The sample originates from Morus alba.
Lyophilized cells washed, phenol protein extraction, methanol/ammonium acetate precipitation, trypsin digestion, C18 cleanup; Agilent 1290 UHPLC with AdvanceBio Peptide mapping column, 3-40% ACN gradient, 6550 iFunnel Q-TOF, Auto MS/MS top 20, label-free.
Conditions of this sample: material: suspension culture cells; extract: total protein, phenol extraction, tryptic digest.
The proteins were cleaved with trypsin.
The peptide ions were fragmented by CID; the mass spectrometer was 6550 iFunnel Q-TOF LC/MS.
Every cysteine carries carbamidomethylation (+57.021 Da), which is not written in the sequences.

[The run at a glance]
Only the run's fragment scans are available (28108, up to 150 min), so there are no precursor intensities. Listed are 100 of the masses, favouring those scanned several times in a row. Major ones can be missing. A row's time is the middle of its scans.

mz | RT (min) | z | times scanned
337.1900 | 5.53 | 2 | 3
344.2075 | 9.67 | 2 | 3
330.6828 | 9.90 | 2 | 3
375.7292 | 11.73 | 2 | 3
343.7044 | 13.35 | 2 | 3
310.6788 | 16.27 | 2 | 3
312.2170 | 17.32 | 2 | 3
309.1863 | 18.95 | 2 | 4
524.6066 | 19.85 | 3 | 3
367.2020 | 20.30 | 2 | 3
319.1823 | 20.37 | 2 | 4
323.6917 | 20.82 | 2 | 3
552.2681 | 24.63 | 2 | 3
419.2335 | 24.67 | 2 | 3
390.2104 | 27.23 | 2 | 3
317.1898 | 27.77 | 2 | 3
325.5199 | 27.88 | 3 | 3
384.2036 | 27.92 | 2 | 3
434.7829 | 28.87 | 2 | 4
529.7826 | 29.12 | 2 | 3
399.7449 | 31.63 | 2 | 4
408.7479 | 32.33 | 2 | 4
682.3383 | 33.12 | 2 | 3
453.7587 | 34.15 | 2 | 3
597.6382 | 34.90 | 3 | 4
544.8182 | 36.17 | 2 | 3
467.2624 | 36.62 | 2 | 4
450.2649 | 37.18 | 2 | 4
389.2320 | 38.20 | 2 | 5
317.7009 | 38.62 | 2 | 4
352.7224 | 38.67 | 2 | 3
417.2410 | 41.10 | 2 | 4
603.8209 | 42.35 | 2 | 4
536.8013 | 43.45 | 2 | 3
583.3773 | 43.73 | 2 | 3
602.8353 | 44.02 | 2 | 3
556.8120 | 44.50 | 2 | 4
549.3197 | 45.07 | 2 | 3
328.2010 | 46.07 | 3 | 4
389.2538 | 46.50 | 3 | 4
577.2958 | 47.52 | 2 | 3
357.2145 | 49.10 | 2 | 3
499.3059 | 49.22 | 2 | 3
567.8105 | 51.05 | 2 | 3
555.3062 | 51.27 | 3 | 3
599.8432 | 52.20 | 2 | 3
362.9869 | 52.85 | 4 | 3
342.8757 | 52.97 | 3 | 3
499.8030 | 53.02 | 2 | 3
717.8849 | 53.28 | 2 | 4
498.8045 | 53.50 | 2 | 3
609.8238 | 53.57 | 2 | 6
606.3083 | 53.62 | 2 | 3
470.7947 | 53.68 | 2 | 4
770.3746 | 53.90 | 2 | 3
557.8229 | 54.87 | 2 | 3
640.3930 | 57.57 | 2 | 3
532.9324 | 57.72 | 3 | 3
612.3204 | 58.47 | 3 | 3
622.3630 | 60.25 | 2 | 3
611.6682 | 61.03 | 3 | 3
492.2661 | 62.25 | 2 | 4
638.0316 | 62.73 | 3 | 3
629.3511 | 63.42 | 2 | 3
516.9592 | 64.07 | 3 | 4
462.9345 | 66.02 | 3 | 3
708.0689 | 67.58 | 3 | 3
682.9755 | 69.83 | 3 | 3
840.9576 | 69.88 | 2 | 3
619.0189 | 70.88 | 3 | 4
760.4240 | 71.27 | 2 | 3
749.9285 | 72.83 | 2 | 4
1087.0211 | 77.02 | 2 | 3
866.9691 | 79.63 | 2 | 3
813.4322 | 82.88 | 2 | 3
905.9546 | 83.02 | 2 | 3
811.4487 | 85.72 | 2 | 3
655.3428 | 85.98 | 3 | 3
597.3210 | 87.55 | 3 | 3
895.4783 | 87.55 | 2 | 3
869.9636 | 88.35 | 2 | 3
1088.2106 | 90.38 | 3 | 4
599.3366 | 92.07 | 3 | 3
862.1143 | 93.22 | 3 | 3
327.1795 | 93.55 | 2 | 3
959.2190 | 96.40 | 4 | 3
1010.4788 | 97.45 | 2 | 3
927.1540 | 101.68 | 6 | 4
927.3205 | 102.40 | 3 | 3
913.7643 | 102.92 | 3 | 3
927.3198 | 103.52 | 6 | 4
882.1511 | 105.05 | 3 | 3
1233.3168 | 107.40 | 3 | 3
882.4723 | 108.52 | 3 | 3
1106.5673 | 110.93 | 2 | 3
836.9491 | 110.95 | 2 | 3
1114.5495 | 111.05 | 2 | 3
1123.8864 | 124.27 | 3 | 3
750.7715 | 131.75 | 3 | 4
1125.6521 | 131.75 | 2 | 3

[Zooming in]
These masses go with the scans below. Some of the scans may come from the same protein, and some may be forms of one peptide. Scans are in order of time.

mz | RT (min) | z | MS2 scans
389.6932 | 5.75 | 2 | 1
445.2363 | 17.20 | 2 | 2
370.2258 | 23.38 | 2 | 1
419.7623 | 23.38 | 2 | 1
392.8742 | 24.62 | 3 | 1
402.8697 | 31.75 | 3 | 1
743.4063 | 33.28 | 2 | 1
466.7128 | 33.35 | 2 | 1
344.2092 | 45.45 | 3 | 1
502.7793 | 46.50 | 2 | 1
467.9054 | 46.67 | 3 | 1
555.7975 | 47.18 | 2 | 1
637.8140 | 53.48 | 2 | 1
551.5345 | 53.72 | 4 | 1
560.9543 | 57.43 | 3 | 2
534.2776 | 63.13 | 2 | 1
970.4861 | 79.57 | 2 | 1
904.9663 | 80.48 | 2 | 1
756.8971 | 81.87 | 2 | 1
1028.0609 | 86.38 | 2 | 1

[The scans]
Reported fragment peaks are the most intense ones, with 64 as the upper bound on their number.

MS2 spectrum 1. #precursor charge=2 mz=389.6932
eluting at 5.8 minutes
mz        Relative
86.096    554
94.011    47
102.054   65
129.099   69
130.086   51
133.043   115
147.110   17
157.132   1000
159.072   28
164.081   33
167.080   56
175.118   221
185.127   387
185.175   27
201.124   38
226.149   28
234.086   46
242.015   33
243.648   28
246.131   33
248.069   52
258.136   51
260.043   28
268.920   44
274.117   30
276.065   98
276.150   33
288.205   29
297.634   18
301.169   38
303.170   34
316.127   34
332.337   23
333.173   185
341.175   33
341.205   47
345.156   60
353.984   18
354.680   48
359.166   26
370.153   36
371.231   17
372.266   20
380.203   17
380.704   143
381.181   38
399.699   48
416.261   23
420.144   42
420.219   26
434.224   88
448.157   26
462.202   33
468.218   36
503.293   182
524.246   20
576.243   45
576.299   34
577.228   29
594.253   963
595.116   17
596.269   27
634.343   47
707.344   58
Peak labels: 86.096 (immonium L/I), 102.054 (immonium E), 129.099 (y1-18), 130.086 (y1-17), 133.043 (immonium C(cam)), 147.110 (y1), 157.132 (a2), 185.127 (b2), 274.117 (int LC), 276.150 (y2), 297.634 (y5^2+), 333.173 (y3), 345.156 (b3), 381.181 (precursor-17^2+), 434.224 (y4), 576.243 (y5-18), 577.228 (y5-17), 594.253 (y5), 707.344 (y6)
What it could be:
1. ALCTGEK [99%]
Source protein: Peptidyl-prolyl cis-trans isomerase (L484_022005, W9RP45, Morus notabilis)

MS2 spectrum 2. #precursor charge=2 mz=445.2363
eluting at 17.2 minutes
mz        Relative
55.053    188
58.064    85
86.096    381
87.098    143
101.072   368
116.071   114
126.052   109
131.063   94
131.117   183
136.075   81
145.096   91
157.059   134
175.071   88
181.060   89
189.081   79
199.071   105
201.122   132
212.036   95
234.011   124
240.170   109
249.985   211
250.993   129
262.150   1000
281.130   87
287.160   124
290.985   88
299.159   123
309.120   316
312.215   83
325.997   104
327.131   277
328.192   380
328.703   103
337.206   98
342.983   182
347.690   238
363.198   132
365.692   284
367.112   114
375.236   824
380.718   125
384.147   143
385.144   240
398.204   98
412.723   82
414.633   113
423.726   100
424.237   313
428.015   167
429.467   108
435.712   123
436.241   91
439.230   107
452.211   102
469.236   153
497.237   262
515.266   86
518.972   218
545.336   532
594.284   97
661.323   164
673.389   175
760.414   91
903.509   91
Peak labels: 86.096 (immonium L/I), 101.072 (immonium Q), 199.071 (b2-18), 262.150 (y2), 327.131 (b3-18), 328.192 (y6-18^2+), 337.206 (y6^2+), 375.236 (y3), 380.718 (y7^2+), 384.147 (b4-18), 436.241 (precursor-18^2+), 497.237 (b5-18), 545.336 (y5), 673.389 (y6)
What it could be:
1. ESQGLISR [90%]
Source protein: Uncharacterized protein (L484_015202, W9SDN8, Morus notabilis)

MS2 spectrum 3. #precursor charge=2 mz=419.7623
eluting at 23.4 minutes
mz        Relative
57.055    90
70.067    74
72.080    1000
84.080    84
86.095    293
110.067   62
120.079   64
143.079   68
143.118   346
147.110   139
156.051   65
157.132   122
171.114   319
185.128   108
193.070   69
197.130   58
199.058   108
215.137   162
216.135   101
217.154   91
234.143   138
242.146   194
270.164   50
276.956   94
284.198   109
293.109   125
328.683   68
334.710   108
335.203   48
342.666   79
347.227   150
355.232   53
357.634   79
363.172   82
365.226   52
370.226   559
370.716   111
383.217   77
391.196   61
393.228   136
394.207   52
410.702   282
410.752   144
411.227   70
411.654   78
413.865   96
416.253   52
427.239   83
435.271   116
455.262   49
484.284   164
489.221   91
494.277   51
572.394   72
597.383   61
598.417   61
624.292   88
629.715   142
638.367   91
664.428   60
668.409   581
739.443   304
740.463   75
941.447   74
Peak labels: 72.080 (immonium V), 84.080 (immonium K-17), 86.095 (immonium L/I), 143.118 (a2), 157.132 (int AL-28), 171.114 (b2), 185.128 (int AL), 216.135 (y2-18), 234.143 (y2), 242.146 (b3), 334.710 (y6^2+), 347.227 (y3), 355.232 (b4), 370.226 (y7^2+), 410.752 (precursor-18^2+), 435.271 (int ALHL), 484.284 (y4), 597.383 (y5), 668.409 (y6), 739.443 (y7)
What it could be:
1. VAALHLSK [99%]
Source protein: Adenosylhomocysteinase (L484_026840, W9R5W4, Morus notabilis)

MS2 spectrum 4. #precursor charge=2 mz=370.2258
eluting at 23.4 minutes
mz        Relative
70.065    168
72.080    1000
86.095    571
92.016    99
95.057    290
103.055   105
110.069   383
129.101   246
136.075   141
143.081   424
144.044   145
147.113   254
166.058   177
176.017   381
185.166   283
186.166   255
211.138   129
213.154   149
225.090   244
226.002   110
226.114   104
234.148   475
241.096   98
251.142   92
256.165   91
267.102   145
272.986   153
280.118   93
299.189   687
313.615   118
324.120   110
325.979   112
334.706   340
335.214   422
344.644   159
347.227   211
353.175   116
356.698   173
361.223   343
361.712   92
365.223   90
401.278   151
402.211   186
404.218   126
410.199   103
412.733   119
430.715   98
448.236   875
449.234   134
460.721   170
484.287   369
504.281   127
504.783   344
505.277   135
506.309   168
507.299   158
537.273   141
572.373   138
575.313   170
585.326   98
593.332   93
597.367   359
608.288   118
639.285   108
Against scan 3, this peptide measures about 99.07 Da lighter. Shared peaks include that scan's y2, y3, y4 and y6^2+. Moved by the same mass: scan 3's b4 to 256.165 (b3 here).
Peak labels: 86.095 (immonium L/I), 110.069 (immonium H), 129.101 (y1-18), 143.081 (b2), 147.113 (y1), 234.148 (y2), 256.165 (b3), 299.189 (y5^2+), 334.706 (y6^2+), 347.227 (y3), 361.223 (precursor-18^2+), 361.712 (precursor-17^2+), 484.287 (y4), 506.309 (b5), 593.332 (b6), 597.367 (y5)
What it could be:
1. AALHLSK [99%]
Source protein: Adenosylhomocysteinase (L484_026840, W9R5W4, Morus notabilis)

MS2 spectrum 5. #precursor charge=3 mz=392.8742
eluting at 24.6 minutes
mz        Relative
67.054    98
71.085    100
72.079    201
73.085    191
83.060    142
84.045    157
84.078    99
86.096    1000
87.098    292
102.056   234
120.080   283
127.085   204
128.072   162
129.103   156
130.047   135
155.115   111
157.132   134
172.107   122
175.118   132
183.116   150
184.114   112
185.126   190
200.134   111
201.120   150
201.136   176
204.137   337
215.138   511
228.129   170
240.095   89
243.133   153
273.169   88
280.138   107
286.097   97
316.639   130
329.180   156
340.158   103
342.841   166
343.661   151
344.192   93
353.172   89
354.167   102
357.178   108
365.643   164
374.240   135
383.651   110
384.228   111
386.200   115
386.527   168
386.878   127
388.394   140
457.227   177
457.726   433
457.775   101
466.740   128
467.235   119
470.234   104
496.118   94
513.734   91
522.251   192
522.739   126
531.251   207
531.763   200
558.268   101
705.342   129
Peak labels: 84.045 (immonium E-18), 86.096 (immonium L/I), 102.056 (immonium E), 129.103 (y1-18), 157.132 (a2), 185.126 (b2), 204.137 (y2), 273.169 (y5^2+), 329.180 (y6-17^2+), 374.240 (y4)
What it could be:
1. ALCTGEK(+43.01)GIGK [35%]
2. something unlisted [65%]
Source protein: Peptidyl-prolyl cis-trans isomerase (L484_022005, W9RP45, Morus notabilis), if the peptide is right

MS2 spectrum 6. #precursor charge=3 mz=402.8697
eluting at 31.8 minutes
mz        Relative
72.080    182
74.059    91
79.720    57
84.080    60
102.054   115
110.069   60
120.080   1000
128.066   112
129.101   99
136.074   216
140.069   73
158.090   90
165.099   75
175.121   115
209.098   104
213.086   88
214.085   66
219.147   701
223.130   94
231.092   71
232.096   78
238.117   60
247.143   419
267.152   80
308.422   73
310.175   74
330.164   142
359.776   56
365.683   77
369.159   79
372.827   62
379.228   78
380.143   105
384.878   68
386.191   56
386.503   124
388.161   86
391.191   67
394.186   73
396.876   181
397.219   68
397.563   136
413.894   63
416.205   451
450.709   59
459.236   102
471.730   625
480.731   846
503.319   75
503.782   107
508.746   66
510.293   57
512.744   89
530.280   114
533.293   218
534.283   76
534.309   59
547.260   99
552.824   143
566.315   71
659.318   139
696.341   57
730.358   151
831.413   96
Peak labels: 72.080 (immonium V), 74.059 (immonium T), 102.054 (immonium E), 110.069 (immonium H), 120.080 (immonium F), 158.090 (y1-17), 175.121 (y1), 219.147 (a2), 247.143 (b2), 330.164 (y5^2+), 365.683 (y6^2+), 416.205 (y7^2+), 459.236 (y3), 471.730 (y8-18^2+), 480.731 (y8^2+), 530.280 (y4), 659.318 (y5), 730.358 (y6), 831.413 (y7)
What it could be:
1. FVETAEAHFR [99%]
Source protein: Ribosomal protein (L484_007939, W9RKB9, Morus notabilis)

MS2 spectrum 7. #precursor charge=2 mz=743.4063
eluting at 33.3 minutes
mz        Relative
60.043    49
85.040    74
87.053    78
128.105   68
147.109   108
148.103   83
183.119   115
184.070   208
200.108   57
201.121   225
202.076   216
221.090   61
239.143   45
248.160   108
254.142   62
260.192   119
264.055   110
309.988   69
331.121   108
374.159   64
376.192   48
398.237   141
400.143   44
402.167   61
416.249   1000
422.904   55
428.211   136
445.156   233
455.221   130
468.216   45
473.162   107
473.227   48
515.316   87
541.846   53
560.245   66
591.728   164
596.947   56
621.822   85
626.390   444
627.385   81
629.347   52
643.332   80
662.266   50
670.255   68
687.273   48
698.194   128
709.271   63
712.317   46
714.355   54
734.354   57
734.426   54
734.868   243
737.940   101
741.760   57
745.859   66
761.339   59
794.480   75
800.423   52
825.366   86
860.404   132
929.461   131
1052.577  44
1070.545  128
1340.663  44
Peak labels: 60.043 (immonium S), 201.121 (b2), 248.160 (y2), 398.237 (y4-18), 416.249 (y4), 455.221 (b5-18), 473.227 (b5), 626.390 (y6), 643.332 (y13^2+), 761.339 (b8), 794.480 (y8-18), 860.404 (b9), 1070.545 (b11)
What it could be:
1. VTASNSNSVPIPATK [90%]
Source protein: Biotin carboxyl carrier protein of acetyl-CoA carboxylase (L484_021010, W9R4P6, Morus notabilis)

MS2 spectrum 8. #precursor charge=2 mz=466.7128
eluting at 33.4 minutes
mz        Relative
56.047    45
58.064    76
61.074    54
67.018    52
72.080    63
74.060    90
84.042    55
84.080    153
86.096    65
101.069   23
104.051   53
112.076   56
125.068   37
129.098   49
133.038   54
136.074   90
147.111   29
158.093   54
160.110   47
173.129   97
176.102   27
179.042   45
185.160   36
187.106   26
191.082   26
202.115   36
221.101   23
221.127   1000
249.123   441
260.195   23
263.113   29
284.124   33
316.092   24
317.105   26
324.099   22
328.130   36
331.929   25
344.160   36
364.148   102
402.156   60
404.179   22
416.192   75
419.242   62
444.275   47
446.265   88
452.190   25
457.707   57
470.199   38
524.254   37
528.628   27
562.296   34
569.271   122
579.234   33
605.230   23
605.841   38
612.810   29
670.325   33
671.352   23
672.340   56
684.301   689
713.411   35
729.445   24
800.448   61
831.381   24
Peak labels: 72.080 (immonium V), 74.060 (a1), 84.080 (immonium K-17), 136.074 (immonium Y), 147.111 (y1), 221.127 (a2), 249.123 (b2), 324.099 (int CY), 364.148 (b3), 416.192 (y6^2+), 457.707 (precursor-18^2+), 470.199 (y3), 569.271 (y4), 605.230 (b5-18), 684.301 (y5), 831.381 (y6)
What it could be:
1. TFDVCYK [95%]
Source protein: Triosephosphate isomerase (L484_024951, W9R6S4, Morus notabilis)

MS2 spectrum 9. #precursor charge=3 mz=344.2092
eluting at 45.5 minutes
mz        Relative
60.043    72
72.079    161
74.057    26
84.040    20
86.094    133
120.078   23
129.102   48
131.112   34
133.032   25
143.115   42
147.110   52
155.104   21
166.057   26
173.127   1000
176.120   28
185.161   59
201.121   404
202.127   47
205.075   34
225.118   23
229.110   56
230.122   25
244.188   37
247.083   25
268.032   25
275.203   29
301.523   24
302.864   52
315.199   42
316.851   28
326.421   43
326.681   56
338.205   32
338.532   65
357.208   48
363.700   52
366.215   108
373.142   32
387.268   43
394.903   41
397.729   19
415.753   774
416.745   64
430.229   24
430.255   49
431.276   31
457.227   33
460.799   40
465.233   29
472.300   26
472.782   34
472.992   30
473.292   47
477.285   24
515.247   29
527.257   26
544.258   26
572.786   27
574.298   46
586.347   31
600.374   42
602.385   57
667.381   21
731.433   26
Peak labels: 60.043 (a1), 72.079 (immonium V), 86.094 (immonium L/I), 129.102 (y1-18), 147.110 (y1), 173.127 (a2), 201.121 (b2), 202.127 (b2 13C), 244.188 (y4^2+), 275.203 (y2), 315.199 (y8^3+), 338.205 (precursor-18^3+), 338.532 (precursor-17^3+), 357.208 (y6-18^2+), 366.215 (y6^2+), 415.753 (y7^2+), 457.227 (int LVED), 472.300 (y8^2+), 544.258 (b5), 602.385 (y5), 731.433 (y6)
What it could be:
1. SLVEDVLKK [98%]
Source protein: Probable voltage-gated potassium channel subunit beta (L484_017907, W9R938, Morus notabilis)

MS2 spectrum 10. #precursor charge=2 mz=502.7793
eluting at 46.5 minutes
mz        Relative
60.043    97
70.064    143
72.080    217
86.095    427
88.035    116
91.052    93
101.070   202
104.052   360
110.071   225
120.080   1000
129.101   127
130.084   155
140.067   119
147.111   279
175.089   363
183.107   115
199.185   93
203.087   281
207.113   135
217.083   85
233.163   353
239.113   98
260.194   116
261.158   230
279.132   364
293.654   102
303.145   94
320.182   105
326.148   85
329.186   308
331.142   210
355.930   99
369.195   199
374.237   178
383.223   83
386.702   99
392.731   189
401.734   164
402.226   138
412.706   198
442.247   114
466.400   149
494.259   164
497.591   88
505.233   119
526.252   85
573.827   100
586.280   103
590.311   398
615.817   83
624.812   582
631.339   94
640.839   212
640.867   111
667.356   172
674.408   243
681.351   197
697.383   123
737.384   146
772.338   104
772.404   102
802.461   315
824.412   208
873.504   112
Peak labels: 72.080 (immonium V), 86.095 (immonium L/I), 101.070 (immonium Q), 104.052 (immonium M), 129.101 (y1-18), 130.084 (y1-17), 147.111 (y1), 175.089 (a2), 203.087 (b2), 260.194 (y2), 303.145 (a3), 329.186 (y6-17^2+), 331.142 (b3), 392.731 (y7-18^2+), 401.734 (y7^2+), 494.259 (precursor-17^2+), 674.408 (y6), 802.461 (y7), 873.504 (y8)
What it could be:
1. MAQVSDLIK [95%]
Source protein: Biotin carboxyl carrier protein of acetyl-CoA carboxylase (L484_021010, W9R4P6, Morus notabilis)

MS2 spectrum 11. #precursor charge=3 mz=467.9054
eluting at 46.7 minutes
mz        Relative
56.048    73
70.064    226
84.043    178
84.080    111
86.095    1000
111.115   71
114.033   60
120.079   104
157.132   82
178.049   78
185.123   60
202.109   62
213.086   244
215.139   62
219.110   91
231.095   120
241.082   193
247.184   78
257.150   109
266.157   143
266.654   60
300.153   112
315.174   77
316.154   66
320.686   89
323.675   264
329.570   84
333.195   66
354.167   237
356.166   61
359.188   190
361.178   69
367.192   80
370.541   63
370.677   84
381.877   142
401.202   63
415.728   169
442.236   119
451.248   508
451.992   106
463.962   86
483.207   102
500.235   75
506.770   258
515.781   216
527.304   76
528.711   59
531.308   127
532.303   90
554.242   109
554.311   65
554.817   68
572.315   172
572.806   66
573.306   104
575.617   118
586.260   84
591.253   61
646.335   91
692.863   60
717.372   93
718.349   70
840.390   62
Peak labels: 70.064 (immonium P), 84.080 (immonium K-17), 86.095 (immonium L/I), 213.086 (int DP), 231.095 (a2), 241.082 (b2-18), 266.157 (y4^2+), 300.153 (int LAD), 323.675 (y5^2+), 354.167 (b3-18), 359.188 (y6^2+), 381.877 (y10^3+), 415.728 (y7^2+), 451.248 (y8^2+), 483.207 (b4-18), 506.770 (y9-18^2+), 515.781 (y9^2+), 531.308 (y4), 554.242 (b5-18), 572.315 (y10^2+), 646.335 (y5), 717.372 (y6)
What it could be:
1. EELEALADPMRK [99%]
Source protein: Uncharacterized protein (L484_013791, W9QQG0, Morus notabilis)

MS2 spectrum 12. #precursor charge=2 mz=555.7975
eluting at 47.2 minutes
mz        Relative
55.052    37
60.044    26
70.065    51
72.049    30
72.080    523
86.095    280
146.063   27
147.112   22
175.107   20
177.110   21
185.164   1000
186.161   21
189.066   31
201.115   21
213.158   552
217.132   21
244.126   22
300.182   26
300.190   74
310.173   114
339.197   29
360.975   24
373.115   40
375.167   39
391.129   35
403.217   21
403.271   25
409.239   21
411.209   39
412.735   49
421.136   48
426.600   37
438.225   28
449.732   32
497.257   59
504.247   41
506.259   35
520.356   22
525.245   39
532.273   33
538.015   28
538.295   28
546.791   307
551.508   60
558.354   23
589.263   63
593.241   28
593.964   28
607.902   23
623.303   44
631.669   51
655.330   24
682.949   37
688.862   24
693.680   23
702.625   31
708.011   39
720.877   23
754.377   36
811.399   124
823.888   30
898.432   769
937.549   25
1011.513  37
Peak labels: 60.044 (immonium S), 72.080 (immonium V), 86.095 (immonium L/I), 147.112 (y1), 185.164 (a2), 213.158 (b2), 300.190 (b3), 310.173 (y2), 339.197 (b4-18), 391.129 (int SGMD), 409.239 (y3), 497.257 (y9-18^2+), 506.259 (y9^2+), 546.791 (precursor-18^2+), 754.377 (y6), 811.399 (y7), 898.432 (y8), 1011.513 (y9)
What it could be:
1. VLSGMDVVYK [99%]
Source protein: Peptidyl-prolyl cis-trans isomerase (L484_022005, W9RP45, Morus notabilis)

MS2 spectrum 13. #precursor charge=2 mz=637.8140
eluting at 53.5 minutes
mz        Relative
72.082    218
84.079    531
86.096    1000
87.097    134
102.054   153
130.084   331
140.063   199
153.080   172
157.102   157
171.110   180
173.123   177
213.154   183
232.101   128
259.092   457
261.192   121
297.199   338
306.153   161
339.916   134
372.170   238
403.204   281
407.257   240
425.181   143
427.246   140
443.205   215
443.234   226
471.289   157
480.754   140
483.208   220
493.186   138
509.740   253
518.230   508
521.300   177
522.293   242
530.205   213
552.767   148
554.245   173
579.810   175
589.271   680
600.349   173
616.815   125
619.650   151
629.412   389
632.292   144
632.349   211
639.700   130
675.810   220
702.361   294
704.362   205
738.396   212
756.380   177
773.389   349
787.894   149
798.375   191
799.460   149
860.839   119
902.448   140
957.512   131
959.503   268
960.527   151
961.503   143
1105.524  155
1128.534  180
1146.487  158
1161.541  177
Peak labels: 86.096 (immonium L/I), 87.097 (immonium L/I 13C), 102.054 (a1), 259.092 (b2), 372.170 (b3), 443.205 (y8-17^2+), 483.208 (b4-18), 518.230 (y4), 554.245 (b5-18), 589.271 (y5), 702.361 (y6), 756.380 (b7), 773.389 (y7), 902.448 (y8)
What it could be:
1. EELEALADPMR as its M+1 isotope [99%]
Source protein: Uncharacterized protein (L484_013791, W9QQG0, Morus notabilis)

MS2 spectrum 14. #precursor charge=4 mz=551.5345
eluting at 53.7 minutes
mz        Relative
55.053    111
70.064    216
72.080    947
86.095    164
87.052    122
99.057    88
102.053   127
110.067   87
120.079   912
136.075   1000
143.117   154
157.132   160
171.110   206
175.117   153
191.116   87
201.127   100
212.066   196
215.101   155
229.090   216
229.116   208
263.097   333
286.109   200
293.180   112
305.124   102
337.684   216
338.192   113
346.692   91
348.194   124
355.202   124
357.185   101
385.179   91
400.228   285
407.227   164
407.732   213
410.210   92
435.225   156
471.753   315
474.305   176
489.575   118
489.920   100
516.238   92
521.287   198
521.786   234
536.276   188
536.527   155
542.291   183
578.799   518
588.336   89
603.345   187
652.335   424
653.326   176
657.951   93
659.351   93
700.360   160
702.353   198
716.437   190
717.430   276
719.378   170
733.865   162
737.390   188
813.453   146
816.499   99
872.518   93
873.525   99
Peak labels: 70.064 (immonium P), 72.080 (immonium V), 86.095 (immonium L/I), 102.053 (a1), 120.079 (immonium F), 136.075 (immonium Y), 175.117 (y1), 201.127 (a2), 215.101 (int DV), 229.116 (b2), 293.180 (y6^2+), 400.228 (y4), 407.227 (y8^2+), 410.210 (int THK(+43.01)), 435.225 (y12^3+), 471.753 (y9^2+), 489.575 (y13^3+), 521.287 (y10^2+), 521.786 (y10^2+ 13C), 578.799 (y11^2+), 652.335 (y12^2+), 700.360 (y7), 719.378 (b6-18), 733.865 (y13^2+), 737.390 (b6), 813.453 (y8)
What it could be:
1. EVTHK(+43.01)VYFDVEIDGKPAGR [85%]
2. something unlisted [15%]
Source protein: Peptidyl-prolyl cis-trans isomerase (L484_022005, W9RP45, Morus notabilis)

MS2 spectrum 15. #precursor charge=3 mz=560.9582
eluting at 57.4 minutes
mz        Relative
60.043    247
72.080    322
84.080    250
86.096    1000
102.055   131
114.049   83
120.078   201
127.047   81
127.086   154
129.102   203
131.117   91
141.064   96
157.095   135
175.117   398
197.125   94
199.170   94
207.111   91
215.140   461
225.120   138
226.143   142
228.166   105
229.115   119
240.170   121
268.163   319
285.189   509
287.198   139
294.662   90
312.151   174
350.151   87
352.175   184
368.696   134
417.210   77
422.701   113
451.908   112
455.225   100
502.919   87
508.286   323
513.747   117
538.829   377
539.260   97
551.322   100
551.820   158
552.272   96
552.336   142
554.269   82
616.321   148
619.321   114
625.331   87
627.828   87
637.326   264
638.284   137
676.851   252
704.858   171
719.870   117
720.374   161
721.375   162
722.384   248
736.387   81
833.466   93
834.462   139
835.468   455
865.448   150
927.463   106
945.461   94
Peak labels: 72.080 (immonium V), 84.080 (immonium K-17), 86.096 (immonium L/I), 102.055 (a1), 120.078 (immonium F), 175.117 (y1), 215.140 (a2), 225.120 (b2-18), 312.151 (b3-18), 368.696 (y6^2+), 508.286 (y4), 619.321 (y5-18), 627.828 (y10^2+), 637.326 (y5), 719.870 (y12^2+), 720.374 (y12^2+ 13C), 736.387 (y6), 865.448 (y7), 927.463 (b8-18), 945.461 (b8)
What it could be:
1. ELSPNKFEVEGYLR [99%]
Source protein: Uncharacterized protein (L484_002458, W9S4C0, Morus notabilis)

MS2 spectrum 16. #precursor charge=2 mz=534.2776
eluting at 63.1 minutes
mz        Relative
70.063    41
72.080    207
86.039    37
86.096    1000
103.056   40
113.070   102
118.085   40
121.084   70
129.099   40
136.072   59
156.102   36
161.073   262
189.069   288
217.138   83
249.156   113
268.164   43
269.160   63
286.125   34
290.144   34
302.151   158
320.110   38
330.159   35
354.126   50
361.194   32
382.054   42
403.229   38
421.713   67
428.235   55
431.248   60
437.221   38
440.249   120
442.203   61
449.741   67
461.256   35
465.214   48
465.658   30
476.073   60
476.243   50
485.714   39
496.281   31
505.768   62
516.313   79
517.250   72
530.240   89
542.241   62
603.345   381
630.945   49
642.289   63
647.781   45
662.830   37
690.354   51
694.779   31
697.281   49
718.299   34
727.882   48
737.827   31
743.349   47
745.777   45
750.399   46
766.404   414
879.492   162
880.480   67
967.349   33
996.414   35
Peak labels: 86.096 (immonium L/I), 161.073 (a2), 189.069 (b2), 290.144 (y2), 302.151 (b3), 403.229 (y3), 431.248 (y7-18^2+), 437.221 (a4), 440.249 (y7^2+), 465.214 (b4), 505.768 (y8^2+), 516.313 (y4), 603.345 (y5), 766.404 (y6), 879.492 (y7)
What it could be:
1. GMIYSLLDR [90%]
Source protein: Uncharacterized protein (L484_002458, W9S4C0, Morus notabilis)

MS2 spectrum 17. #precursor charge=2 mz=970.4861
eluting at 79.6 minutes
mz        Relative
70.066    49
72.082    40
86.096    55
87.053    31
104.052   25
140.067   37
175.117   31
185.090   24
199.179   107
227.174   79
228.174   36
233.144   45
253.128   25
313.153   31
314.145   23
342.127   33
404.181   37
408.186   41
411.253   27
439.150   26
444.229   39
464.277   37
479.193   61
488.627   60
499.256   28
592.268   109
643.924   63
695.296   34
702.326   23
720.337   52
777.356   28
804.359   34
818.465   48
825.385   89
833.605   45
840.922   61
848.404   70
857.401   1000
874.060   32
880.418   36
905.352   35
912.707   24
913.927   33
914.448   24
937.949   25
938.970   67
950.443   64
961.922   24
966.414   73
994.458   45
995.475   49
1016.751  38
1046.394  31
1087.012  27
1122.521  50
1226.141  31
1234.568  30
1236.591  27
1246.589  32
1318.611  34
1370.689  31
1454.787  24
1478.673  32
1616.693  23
Peak labels: 70.066 (immonium P), 86.096 (immonium L/I), 104.052 (immonium M), 175.117 (y1), 185.090 (int PS), 199.179 (a2), 227.174 (b2), 404.181 (y4), 411.253 (b4), 479.193 (int PSFM(+15.99)), 499.256 (y5-18), 720.337 (int PSFM(+15.99)LQ), 848.404 (y16-18^2+), 857.401 (y16^2+), 880.418 (y8), 913.927 (y17^2+), 994.458 (y10), 1122.521 (y11)
What it could be:
1. IIPSFM(+15.99)LQGGDFTLGDGR [90%]
Source protein: Peptidyl-prolyl cis-trans isomerase (L484_022005, W9RP45, Morus notabilis)

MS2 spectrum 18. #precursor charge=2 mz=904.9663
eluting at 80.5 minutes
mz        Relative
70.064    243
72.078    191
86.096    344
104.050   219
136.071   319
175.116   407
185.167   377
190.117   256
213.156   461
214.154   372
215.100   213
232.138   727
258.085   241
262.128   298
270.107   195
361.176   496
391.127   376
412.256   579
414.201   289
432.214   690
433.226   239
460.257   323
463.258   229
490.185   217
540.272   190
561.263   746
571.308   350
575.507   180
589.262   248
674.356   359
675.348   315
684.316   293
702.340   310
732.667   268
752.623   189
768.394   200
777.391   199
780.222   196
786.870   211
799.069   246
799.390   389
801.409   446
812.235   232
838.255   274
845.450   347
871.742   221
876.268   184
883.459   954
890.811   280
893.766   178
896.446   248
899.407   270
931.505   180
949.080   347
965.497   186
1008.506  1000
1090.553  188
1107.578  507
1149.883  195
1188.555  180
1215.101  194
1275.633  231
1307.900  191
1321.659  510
Relative to scan 12, the neutral mass is about 698.34 Da heavier. Recurring here: scan 12's b2. Shifted by that mass: that scan's y1 to 845.450 (y7 here), y2 to 1008.506 (y8 here), y3 to 1107.578 (y9 here).
Peak labels: 72.078 (immonium V), 86.096 (immonium L/I), 104.050 (immonium M), 136.071 (immonium Y), 175.116 (y1), 185.167 (a2), 213.156 (b2), 215.100 (int DV), 232.138 (y2), 361.176 (y3), 414.201 (y4-18), 432.214 (y4), 561.263 (y5), 674.356 (y6), 702.340 (b7), 801.409 (b8), 845.450 (y7), 896.446 (precursor-17^2+), 1008.506 (y8), 1090.553 (y9-17), 1107.578 (y9), 1321.659 (y11)
What it could be:
1. VLSGMDVVYK(+43.01)IEAEGR [90%]
Source protein: Peptidyl-prolyl cis-trans isomerase (L484_022005, W9RP45, Morus notabilis)

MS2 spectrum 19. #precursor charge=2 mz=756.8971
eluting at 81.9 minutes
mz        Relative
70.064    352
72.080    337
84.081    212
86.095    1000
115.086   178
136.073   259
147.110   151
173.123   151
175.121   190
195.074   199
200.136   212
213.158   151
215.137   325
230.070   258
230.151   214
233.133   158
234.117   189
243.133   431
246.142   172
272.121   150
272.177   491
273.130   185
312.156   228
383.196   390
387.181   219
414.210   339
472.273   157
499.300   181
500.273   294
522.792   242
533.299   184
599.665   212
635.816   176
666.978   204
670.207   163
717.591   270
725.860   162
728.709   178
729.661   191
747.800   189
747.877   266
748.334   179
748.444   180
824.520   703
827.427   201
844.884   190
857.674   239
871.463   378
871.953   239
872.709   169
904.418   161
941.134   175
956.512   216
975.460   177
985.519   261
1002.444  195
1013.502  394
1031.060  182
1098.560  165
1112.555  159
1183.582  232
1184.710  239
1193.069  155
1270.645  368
Peak labels: 72.080 (immonium V), 86.095 (immonium L/I), 175.121 (y1), 215.137 (a2), 243.133 (b2), 312.156 (b3-18), 383.196 (b4-18), 472.273 (a5), 500.273 (b5), 533.299 (y5), 635.816 (y12^2+), 747.877 (precursor-18^2+), 827.427 (y7), 1013.502 (y9), 1112.555 (y10), 1183.582 (y11), 1270.645 (y12)
What it could be:
1. IESAVGEFFSTIGR [90%]
Source protein: Uncharacterized protein (L484_015202, W9SDN8, Morus notabilis)

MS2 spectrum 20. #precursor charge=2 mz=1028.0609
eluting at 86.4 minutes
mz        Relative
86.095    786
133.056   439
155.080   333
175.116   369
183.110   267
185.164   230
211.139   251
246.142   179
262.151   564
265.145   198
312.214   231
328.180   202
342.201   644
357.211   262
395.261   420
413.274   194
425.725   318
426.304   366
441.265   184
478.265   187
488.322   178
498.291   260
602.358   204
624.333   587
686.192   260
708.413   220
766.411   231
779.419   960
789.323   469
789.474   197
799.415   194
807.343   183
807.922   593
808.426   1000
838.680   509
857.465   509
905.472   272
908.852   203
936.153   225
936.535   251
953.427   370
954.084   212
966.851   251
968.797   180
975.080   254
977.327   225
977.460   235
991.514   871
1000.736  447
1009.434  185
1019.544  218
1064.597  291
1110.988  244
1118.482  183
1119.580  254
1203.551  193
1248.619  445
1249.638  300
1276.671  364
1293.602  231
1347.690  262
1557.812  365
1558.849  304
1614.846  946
Peak labels: 86.095 (immonium L/I), 155.080 (int GP), 175.116 (y1), 262.151 (y2), 342.201 (b3), 413.274 (a4), 441.265 (b4), 488.322 (y4), 498.291 (b5), 602.358 (y5), 779.419 (y13^2+), 789.474 (b8-18), 799.415 (y14-17^2+), 807.922 (y14^2+), 808.426 (y14^2+ 13C), 857.465 (y15^2+), 936.535 (b9), 991.514 (y8), 1019.544 (precursor-17^2+), 1064.597 (b10), 1119.580 (y9), 1248.619 (y10), 1347.690 (y11), 1557.812 (y13), 1614.846 (y14)
What it could be:
1. LDLVGPIVEQPEYNLLSR [99%]
Source protein: a variant or close relative of Probable voltage-gated potassium channel subunit beta (L484_017907, W9R938, Morus notabilis)

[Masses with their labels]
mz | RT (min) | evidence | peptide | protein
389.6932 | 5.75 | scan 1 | ALCTGEK | Peptidyl-prolyl cis-trans isomerase (W9RP45)
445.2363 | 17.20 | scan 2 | ESQGLISR | Uncharacterized protein (W9SDN8)
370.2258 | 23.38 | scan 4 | AALHLSK | Adenosylhomocysteinase (W9R5W4)
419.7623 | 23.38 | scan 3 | VAALHLSK | Adenosylhomocysteinase (W9R5W4)
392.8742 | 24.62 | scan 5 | ALCTGEK(+43.01)GIGK (only a guess) | Peptidyl-prolyl cis-trans isomerase (W9RP45), if the peptide is right
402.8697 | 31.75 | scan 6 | FVETAEAHFR | Ribosomal protein (W9RKB9)
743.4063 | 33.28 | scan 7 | VTASNSNSVPIPATK | Biotin carboxyl carrier protein of acetyl-CoA carboxylase (W9R4P6)
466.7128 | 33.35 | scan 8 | TFDVCYK | Triosephosphate isomerase (W9R6S4)
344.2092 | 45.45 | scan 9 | SLVEDVLKK | Probable voltage-gated potassium channel subunit beta (W9R938)
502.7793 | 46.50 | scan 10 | MAQVSDLIK | Biotin carboxyl carrier protein of acetyl-CoA carboxylase (W9R4P6)
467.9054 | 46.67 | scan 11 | EELEALADPMRK | Uncharacterized protein (W9QQG0)
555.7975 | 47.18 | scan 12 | VLSGMDVVYK | Peptidyl-prolyl cis-trans isomerase (W9RP45)
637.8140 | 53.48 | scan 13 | EELEALADPMR as its M+1 isotope | Uncharacterized protein (W9QQG0)
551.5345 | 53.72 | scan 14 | EVTHK(+43.01)VYFDVEIDGKPAGR | Peptidyl-prolyl cis-trans isomerase (W9RP45)
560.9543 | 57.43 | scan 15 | ELSPNKFEVEGYLR | Uncharacterized protein (W9S4C0)
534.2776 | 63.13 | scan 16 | GMIYSLLDR | Uncharacterized protein (W9S4C0)
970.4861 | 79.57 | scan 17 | IIPSFM(+15.99)LQGGDFTLGDGR | Peptidyl-prolyl cis-trans isomerase (W9RP45)
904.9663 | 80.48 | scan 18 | VLSGMDVVYK(+43.01)IEAEGR | Peptidyl-prolyl cis-trans isomerase (W9RP45)
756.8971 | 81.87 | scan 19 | IESAVGEFFSTIGR | Uncharacterized protein (W9SDN8)
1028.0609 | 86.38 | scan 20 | LDLVGPIVEQPEYNLLSR | a variant or close relative of Probable voltage-gated potassium channel subunit beta (W9R938)

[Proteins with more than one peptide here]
- Scans 1, 12, 14, 17 and 18: 5 peptides of Peptidyl-prolyl cis-trans isomerase (L484_022005, W9RP45, Morus notabilis). These scans cover residues 32-50, 69-75, 94-111 and 170-185 of its 204 residues. Scan 5 may belong here too.
- Scans 2 and 19: 2 peptides of Uncharacterized protein (L484_015202, W9SDN8, Morus notabilis). These scans cover residues 100-113 and 246-253 of its 311 residues.
- Scans 3 and 4: 2 peptides of Adenosylhomocysteinase (L484_026840, W9R5W4, Morus notabilis). These scans cover residues 447-454 of its 485 residues.
- Scans 7 and 10: 2 peptides of Biotin carboxyl carrier protein of acetyl-CoA carboxylase (L484_021010, W9R4P6, Morus notabilis). These scans cover residues 62-76 and 108-116 of its 306 residues.
- Scans 9 and 20: 2 peptides of Probable voltage-gated potassium channel subunit beta (L484_017907, W9R938, Morus notabilis) or of its close relatives.
- Scans 11 and 13: 2 peptides of Uncharacterized protein (L484_013791, W9QQG0, Morus notabilis). These scans cover residues 83-94 of its 171 residues.
- Scans 15 and 16: 2 peptides of Uncharacterized protein (L484_002458, W9S4C0, Morus notabilis). These scans cover residues 197-205 and 218-231 of its 245 residues.